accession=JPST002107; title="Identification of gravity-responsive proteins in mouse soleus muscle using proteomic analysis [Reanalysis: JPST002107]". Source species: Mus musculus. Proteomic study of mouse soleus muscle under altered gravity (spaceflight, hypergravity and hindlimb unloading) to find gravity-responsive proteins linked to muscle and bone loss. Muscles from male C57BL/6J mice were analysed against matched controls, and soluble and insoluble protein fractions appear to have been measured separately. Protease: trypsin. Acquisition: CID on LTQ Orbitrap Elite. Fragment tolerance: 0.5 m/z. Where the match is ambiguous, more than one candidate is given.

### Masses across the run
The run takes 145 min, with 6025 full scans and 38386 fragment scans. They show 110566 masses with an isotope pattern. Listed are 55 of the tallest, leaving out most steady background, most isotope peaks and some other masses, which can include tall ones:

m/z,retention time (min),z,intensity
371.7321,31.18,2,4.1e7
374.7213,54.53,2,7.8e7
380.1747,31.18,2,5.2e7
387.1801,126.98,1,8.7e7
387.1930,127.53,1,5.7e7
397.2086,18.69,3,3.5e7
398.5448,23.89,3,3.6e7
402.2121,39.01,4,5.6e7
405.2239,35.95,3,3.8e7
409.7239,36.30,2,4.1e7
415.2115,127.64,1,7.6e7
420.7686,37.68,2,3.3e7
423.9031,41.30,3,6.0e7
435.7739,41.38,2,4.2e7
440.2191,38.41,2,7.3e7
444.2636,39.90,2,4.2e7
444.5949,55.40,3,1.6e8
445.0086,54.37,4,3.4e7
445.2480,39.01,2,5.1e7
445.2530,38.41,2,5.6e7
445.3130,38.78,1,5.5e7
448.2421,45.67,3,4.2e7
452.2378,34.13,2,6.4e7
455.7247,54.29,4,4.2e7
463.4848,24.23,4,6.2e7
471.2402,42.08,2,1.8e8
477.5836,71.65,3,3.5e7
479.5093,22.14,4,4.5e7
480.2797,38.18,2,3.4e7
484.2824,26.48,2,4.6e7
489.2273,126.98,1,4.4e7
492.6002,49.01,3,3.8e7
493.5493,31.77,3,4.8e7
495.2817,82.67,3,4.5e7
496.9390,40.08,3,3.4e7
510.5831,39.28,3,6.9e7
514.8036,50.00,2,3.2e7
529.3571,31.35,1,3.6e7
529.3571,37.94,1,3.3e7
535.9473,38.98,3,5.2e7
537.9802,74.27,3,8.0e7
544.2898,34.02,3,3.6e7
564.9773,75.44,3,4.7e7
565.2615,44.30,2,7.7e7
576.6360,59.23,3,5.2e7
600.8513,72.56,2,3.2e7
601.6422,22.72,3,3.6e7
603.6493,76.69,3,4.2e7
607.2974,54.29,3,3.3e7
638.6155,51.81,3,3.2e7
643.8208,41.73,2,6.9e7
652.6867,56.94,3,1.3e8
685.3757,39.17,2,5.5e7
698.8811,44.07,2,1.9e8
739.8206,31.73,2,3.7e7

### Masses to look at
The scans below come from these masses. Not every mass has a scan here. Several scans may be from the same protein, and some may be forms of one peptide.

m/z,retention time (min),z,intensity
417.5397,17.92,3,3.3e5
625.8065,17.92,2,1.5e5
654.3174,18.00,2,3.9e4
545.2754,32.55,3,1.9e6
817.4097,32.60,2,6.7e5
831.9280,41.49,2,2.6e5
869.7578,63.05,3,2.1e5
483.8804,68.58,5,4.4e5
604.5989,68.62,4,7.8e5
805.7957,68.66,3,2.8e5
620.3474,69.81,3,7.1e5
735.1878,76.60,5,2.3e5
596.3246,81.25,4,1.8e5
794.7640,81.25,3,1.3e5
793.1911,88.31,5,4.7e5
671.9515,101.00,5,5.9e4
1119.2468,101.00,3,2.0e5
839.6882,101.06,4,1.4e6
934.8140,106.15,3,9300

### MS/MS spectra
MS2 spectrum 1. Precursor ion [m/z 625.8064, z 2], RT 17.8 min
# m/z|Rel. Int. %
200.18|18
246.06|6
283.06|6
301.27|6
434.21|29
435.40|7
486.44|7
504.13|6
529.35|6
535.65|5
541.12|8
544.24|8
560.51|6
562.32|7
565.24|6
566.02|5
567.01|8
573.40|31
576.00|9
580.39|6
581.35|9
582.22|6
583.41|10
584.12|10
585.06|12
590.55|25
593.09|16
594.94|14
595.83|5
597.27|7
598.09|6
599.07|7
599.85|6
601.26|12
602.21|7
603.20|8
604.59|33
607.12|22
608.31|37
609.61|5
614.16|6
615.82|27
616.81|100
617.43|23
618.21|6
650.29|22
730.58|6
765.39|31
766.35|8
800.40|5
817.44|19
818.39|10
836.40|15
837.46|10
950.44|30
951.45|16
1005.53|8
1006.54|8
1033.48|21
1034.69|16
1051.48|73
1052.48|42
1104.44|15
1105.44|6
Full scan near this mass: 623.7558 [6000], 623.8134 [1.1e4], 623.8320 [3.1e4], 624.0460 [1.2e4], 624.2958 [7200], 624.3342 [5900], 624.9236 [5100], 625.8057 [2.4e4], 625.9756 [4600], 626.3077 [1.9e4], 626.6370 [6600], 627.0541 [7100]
Peak labels: b2 at 200.18; y2 at 246.06; b3-H2O at 283.06; b3 at 301.27; y4 at 434.21; y4 isotope at 435.40; y11-H2O 2+ at 581.35; y11 2+ at 590.55; b6 at 601.26; p-H2O 2+ at 616.81; y6 at 650.29; y7 at 765.39; y7 isotope at 766.35; b8-NH3 at 800.40; b8 at 817.44; y8 at 836.40; y8 isotope at 837.46; y9 at 950.44; y9 isotope at 951.45; b10 at 1005.53; y10-H2O at 1033.48; y10 at 1051.48; y10 isotope at 1052.48; b11 at 1104.44; b11 isotope at 1105.44
Best hit: AKTNADTDGMVK
Probability: 0.99
Alternatives: none
Protein: Dihydrolipoyl dehydrogenase, mitochondrial (Dld, O08749)

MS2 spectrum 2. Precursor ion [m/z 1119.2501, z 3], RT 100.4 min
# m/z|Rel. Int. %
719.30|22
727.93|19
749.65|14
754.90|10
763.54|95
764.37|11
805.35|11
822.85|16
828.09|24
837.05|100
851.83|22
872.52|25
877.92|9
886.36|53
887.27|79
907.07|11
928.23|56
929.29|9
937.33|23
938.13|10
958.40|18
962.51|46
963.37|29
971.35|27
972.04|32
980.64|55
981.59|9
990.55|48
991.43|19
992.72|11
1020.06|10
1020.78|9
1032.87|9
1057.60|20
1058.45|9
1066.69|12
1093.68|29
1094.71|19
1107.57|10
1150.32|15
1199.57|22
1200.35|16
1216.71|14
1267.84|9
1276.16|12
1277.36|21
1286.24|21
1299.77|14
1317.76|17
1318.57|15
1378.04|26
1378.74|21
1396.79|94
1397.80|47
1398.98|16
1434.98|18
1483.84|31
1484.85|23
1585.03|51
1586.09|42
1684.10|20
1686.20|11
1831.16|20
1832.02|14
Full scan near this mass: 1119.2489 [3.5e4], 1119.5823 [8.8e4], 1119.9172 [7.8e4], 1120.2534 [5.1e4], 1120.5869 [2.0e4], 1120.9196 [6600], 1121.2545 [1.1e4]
Peak labels: b13 2+ at 727.93; b14 2+ at 763.54; b7 at 805.35; b15 2+ at 837.05; b16 2+ at 886.36; b17 2+ at 937.33; y10 at 958.40; b18 2+ at 980.64; b9 at 990.55; b9 isotope at 991.43; y20 2+ or b19-H2O 2+ at 1020.06; y11 at 1057.60; y11 isotope at 1058.45; b20 2+ at 1093.68; b21 2+ at 1150.32; b22 2+ or b11-NH3 at 1199.57; b11 at 1216.71; y25 2+ at 1276.16; y13 at 1299.77; b12 at 1317.76; b12 isotope at 1318.57; b26 2+ at 1378.04; y14 at 1396.79; y14 isotope at 1397.80; y15 at 1483.84; y15 isotope at 1484.85; y16 at 1585.03; y16 isotope at 1586.09; y17 at 1684.10; y18 at 1831.16; y18 isotope at 1832.02
Best hit: NFTGRNDANPETHAFVTSPEIVTALAIAGTLK
Probability: 0.90
Alternatives: none
Protein: Aconitate hydratase, mitochondrial (Aco2, Q99KI0)

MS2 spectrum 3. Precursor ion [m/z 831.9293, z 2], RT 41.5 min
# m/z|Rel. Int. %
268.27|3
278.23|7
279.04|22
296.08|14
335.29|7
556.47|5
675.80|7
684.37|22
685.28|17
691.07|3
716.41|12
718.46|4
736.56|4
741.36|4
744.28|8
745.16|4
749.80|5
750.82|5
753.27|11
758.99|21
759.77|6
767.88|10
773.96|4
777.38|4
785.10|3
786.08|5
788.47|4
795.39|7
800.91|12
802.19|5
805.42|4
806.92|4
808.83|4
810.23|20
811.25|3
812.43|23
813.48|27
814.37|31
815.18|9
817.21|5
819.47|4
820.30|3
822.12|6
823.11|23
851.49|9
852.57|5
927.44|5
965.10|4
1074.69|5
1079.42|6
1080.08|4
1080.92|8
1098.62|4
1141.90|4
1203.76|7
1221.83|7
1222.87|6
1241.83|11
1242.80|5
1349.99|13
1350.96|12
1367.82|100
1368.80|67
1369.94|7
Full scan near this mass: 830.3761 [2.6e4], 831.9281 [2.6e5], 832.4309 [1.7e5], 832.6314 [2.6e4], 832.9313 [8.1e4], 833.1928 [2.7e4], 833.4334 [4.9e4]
Peak labels: a2 at 268.27; b2-H2O at 278.23; b2 at 296.08; y5 at 684.37; b6-H2O at 718.46; b6 at 736.56; y12 2+ at 753.27; b12 2+ at 758.99; y6-NH3 at 795.39; y6 at 812.43; p-H2O 2+ at 823.11; b7 at 851.49; b7 isotope at 852.57; y7 at 927.44; a9 at 1098.62; b10 at 1241.83; b10 isotope at 1242.80; y11 at 1367.82; y11 isotope at 1368.80
Best hit: (cam)-THPETLDKFDKFK
Probability: 0.55
Alternatives: TH(cam)PETLDKFDKFK (0.30)
Too few site-determining ions to place the modification firmly.
Protein: Myoglobin (Mb, P04247)

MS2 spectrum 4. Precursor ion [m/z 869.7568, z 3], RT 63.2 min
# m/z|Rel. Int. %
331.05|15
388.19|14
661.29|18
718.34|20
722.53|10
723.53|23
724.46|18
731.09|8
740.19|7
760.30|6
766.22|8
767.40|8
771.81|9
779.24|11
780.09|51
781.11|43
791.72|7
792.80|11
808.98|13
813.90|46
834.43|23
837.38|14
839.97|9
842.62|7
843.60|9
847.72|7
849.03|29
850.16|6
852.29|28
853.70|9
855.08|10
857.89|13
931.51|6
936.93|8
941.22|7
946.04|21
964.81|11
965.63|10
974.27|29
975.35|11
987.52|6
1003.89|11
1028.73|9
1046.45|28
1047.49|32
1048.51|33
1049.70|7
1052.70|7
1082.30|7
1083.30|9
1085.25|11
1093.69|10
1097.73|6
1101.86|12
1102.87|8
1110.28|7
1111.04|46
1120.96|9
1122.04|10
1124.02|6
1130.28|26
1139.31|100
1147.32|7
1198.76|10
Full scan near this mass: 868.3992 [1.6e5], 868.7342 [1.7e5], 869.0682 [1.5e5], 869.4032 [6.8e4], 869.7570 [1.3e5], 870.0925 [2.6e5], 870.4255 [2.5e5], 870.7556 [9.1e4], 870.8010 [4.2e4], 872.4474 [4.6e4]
Peak labels: y3 at 331.05; y6 at 661.29; b13 2+ at 731.09; y7 at 760.30; y15-H2O 2+ at 780.09; y16 2+ at 853.70; b17 2+ at 974.27; y9 at 987.52; y20 2+ at 1124.02; b20 2+ at 1139.31
Best hit: TVC(cam)IEK(cam)NETLGGTC(cam)LNVGC(cam)IPSK
Probability: 0.15
Alternatives: (cam)-TVC(cam)IEKNETLGGTC(cam)LNVGC(cam)IPSK (0.10); TVC(cam)IE(cam)KNETLGGTC(cam)LNVGC(cam)IPSK (0.05)
Too few site-determining ions to place the modification firmly.
Protein: Dihydrolipoyl dehydrogenase, mitochondrial (Dld, O08749), if the peptide is right

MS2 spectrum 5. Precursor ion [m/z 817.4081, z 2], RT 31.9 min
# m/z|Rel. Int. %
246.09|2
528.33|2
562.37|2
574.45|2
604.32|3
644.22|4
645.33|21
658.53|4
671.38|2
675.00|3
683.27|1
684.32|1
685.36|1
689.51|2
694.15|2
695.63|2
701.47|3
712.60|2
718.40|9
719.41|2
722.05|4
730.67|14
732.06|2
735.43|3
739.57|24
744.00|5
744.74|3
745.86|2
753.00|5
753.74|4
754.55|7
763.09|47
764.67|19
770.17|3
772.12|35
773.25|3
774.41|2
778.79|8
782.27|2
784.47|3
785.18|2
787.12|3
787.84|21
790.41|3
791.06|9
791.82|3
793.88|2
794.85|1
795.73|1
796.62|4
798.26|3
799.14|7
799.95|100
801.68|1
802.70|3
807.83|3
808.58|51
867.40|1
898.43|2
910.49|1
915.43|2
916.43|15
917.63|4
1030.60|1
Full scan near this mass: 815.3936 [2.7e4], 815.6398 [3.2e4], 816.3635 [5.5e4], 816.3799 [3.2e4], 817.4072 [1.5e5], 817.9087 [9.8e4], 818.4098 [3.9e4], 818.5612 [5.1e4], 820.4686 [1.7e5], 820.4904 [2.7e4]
Peak labels: b4 at 528.33; y5 at 604.32; y11 2+ at 675.00; y6-NH3 at 701.47; y6 at 718.40; y6 isotope at 719.41; b12 2+ at 730.67; y12 2+ at 753.00; b6-NH3 at 784.47; p-H2O 2+ at 808.58; b7 at 916.43; b7 isotope at 917.63
Best hit: ERLELC(cam)DNRVSSR
Probability: 0.99
Alternatives: none
Protein: Cytochrome b-c1 complex subunit 6, mitochondrial (Uqcrh, P99028)

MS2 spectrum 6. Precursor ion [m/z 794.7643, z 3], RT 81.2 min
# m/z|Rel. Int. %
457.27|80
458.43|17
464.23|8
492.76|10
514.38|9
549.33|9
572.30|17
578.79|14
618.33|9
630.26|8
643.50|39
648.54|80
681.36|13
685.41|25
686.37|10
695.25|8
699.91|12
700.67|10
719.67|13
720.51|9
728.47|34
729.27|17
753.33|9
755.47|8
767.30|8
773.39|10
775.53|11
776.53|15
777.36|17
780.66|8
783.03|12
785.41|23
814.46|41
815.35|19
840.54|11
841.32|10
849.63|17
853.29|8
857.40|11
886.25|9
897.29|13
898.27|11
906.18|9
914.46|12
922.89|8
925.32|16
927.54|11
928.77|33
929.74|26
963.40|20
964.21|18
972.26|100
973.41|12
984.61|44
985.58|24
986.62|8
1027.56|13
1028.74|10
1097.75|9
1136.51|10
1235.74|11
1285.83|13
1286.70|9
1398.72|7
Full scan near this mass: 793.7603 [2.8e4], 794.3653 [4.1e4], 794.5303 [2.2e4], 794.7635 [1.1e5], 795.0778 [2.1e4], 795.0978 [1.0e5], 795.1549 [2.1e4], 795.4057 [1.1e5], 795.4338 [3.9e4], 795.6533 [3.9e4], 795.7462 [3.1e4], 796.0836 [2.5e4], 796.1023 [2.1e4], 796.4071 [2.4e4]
Peak labels: y4 at 457.27; y4 isotope at 458.43; y8 2+ at 464.23; y9 2+ at 492.76; b9 2+ at 514.38; y10 2+ at 549.33; y5 at 572.30; b10 2+ at 578.79; b5 at 630.26; b11 2+ at 643.50; y6 at 685.41; y6 isotope at 686.37; b12 2+ at 699.91; b13 2+ at 728.47; b14 2+ at 785.41; y7 at 814.46; y7 isotope at 815.35; b15 2+ at 849.63; b7 at 857.40; b16 2+ at 906.18; b8 at 914.46; y8 at 927.54; y9 at 984.61; y9 isotope at 985.58; b9 at 1027.56; b9 isotope at 1028.74; y10 at 1097.75; b12 at 1398.72
Best hit: RPFTQNLGLEELGIELDPKGR
Probability: 0.99
Alternatives: none
Protein: Dihydrolipoyl dehydrogenase, mitochondrial (Dld, O08749)

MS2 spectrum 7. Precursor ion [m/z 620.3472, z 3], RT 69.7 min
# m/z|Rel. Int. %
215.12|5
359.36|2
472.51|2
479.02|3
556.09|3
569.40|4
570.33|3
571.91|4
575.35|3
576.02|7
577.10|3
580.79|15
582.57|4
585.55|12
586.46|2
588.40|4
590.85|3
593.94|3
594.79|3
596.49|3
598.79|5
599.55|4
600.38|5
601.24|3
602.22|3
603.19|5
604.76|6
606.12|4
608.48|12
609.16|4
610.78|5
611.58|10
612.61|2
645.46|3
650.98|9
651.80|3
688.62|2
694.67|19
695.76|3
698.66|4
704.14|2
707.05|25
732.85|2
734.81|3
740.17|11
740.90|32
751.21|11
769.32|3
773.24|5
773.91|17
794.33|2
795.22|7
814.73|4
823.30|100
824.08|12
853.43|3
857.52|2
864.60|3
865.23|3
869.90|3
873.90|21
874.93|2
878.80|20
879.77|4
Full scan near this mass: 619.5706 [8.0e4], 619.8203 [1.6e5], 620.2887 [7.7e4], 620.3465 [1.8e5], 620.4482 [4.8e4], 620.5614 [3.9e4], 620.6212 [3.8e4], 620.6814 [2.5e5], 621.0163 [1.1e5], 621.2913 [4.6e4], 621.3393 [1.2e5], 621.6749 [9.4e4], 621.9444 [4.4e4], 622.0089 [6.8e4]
Peak labels: b2 at 215.12; y5-H2O at 569.40; y11 2+ at 650.98; y12 2+ or b13 2+ at 694.67; y13 2+ at 751.21; y15 2+ at 823.30; y16 2+ at 873.90
Best hit: LTGSLSGWTSPK(cam)DVILK
Probability: 0.60
Alternatives: LTGSLSGWTSPKD(cam)VILK (0.10)
Too few site-determining ions to place the modification firmly.
Protein: Aconitate hydratase, mitochondrial (Aco2, Q99KI0), if the peptide is right

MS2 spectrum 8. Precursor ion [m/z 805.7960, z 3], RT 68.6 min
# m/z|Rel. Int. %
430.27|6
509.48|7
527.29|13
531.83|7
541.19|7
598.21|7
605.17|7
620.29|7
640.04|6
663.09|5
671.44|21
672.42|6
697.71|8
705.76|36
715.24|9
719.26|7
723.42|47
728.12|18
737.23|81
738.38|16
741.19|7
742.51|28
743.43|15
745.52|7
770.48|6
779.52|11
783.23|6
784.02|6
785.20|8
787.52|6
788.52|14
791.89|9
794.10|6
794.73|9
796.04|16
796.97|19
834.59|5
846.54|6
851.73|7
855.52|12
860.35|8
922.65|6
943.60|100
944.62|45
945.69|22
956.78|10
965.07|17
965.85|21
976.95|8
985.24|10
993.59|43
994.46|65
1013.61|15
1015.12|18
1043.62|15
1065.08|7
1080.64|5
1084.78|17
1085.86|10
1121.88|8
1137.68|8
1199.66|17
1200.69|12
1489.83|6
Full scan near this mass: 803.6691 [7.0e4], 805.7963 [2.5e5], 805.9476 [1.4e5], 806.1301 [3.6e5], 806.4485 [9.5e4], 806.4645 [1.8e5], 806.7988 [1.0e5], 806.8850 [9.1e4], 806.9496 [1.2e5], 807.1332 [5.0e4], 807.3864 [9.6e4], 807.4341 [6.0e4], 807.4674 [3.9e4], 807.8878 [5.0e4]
Peak labels: b4 at 430.27; y11 2+ at 605.17; b13 2+ at 640.04; y20 3+ at 705.76; b15-H2O 2+ at 728.12; b15 2+ at 737.23; y6-NH3 at 742.51; y6-NH3 isotope at 743.43; y14 2+ at 745.52; y15 2+ at 796.04; y7 at 846.54; y16 2+ at 860.35; y8 at 943.60; y8 isotope at 944.62; y18 2+ at 965.07; y19 2+ at 993.59; y9 at 1080.64; y10 at 1137.68; y14 at 1489.83
Best hit: MGLKGPLKTPIAAGHPSMNLLLR
Probability: 0.99
Alternatives: none
Protein: Isocitrate dehydrogenase [NAD] subunit alpha, mitochondrial (Idh3a, Q9D6R2)

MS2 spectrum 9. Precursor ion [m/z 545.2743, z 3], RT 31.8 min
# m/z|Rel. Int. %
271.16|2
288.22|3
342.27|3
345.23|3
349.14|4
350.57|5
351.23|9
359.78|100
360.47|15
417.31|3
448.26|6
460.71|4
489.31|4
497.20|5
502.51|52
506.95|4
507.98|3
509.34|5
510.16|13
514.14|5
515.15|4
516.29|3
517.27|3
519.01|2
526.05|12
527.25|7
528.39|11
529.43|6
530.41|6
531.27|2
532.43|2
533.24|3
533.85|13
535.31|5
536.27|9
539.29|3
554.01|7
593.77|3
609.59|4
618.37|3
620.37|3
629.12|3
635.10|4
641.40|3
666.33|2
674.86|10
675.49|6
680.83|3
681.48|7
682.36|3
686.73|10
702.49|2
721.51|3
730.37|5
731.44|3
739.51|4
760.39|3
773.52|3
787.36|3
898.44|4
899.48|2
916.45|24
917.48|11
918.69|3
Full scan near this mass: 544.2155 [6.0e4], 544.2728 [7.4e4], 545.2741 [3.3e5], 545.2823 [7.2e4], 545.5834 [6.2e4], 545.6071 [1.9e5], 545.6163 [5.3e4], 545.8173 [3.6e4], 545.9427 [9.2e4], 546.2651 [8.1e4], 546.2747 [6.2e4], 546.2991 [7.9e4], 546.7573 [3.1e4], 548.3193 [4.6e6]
Same neutral mass as scan 5, in a different charge state and at about the same time. Shared peaks include scan 5's b4, b7 and y11 2+.
Peak labels: y3 at 349.14; y6 2+ at 359.78; y4 at 448.26; y12 3+ at 502.51; b4-H2O at 510.16; b4 at 528.39; b5 at 641.40; y11 2+ at 674.86; b11 2+ at 686.73; b7 at 916.45; b7 isotope at 917.48
Best hit: ERLELC(cam)DNRVSSR
Probability: 0.99
Alternatives: none
Protein: Cytochrome b-c1 complex subunit 6, mitochondrial (Uqcrh, P99028)

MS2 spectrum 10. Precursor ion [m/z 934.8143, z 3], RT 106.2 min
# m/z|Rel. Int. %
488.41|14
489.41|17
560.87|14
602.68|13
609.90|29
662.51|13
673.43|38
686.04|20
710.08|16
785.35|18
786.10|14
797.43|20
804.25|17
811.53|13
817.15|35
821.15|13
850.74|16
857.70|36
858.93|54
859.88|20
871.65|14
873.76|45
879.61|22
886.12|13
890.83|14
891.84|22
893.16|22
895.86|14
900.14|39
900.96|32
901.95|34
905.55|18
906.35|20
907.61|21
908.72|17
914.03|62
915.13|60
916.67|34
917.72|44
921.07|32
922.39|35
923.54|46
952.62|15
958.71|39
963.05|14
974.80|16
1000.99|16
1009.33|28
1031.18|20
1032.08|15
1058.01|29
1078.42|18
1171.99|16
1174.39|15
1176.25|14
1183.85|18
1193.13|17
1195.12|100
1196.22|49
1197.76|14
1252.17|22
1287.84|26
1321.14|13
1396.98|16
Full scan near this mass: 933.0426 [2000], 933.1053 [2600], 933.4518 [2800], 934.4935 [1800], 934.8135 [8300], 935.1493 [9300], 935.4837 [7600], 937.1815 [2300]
Peak labels: none
Best hit: no reliable match

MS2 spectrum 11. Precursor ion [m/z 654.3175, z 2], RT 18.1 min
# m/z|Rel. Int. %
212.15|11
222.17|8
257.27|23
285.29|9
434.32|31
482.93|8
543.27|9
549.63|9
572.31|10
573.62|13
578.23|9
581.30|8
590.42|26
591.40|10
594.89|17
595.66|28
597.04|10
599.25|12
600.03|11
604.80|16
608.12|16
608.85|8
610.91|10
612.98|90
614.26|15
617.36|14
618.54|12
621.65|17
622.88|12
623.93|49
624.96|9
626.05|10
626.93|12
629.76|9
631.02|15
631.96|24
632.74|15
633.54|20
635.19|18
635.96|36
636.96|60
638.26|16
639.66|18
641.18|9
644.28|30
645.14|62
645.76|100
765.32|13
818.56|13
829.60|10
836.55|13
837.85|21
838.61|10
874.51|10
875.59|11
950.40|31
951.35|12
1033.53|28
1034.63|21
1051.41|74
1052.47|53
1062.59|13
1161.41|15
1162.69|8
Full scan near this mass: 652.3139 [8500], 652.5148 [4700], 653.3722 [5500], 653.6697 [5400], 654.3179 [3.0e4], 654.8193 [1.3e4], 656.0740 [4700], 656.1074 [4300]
Peak labels: b2 at 257.27; y4 at 434.32; b5 at 543.27; p-H2O 2+ at 645.76; y7 at 765.32; y8 at 836.55; b8 at 874.51; y9 at 950.40; y9 isotope at 951.35; y10-H2O at 1033.53; y10-H2O isotope at 1034.63; y10 at 1051.41; y10 isotope at 1052.47; b10 at 1062.59; b11 at 1161.41
Best hit: AK(cam)TNADTDGMVK
Probability: 0.40
Alternatives: (cam)-AKTNADTDGMVK (0.30)
Too few site-determining ions to place the modification firmly.
Protein: Dihydrolipoyl dehydrogenase, mitochondrial (Dld, O08749), if the peptide is right

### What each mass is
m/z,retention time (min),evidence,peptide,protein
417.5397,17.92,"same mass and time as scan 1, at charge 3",AKTNADTDGMVK,Dld
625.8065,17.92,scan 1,AKTNADTDGMVK,Dld
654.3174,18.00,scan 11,AK(cam)TNADTDGMVK (only a guess),"Dld, if the peptide is right"
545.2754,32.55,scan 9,ERLELC(cam)DNRVSSR,Uqcrh
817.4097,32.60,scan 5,ERLELC(cam)DNRVSSR,Uqcrh
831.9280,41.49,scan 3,(cam)-THPETLDKFDKFK (site uncertain),Mb
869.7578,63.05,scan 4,TVC(cam)IEK(cam)NETLGGTC(cam)LNVGC(cam)IPSK (only a guess),"Dld, if the peptide is right"
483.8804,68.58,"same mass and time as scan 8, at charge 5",MGLKGPLKTPIAAGHPSMNLLLR,Idh3a
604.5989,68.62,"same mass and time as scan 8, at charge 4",MGLKGPLKTPIAAGHPSMNLLLR,Idh3a
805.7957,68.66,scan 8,MGLKGPLKTPIAAGHPSMNLLLR,Idh3a
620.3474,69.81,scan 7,LTGSLSGWTSPK(cam)DVILK (uncertain),"Aco2, if the peptide is right"
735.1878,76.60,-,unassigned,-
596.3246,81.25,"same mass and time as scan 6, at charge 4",RPFTQNLGLEELGIELDPKGR,Dld
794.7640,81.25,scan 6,RPFTQNLGLEELGIELDPKGR,Dld
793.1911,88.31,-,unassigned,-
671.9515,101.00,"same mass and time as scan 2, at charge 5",NFTGRNDANPETHAFVTSPEIVTALAIAGTLK,Aco2
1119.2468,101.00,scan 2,NFTGRNDANPETHAFVTSPEIVTALAIAGTLK,Aco2
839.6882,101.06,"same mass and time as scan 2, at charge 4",NFTGRNDANPETHAFVTSPEIVTALAIAGTLK,Aco2
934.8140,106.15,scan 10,unassigned,-

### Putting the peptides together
- Scans 1 and 6: 2 peptides of Dihydrolipoyl dehydrogenase, mitochondrial (Dld, O08749). These scans cover residues 316-336 and 429-440 of its 509 residues. Scans 4 and 11 may belong here too.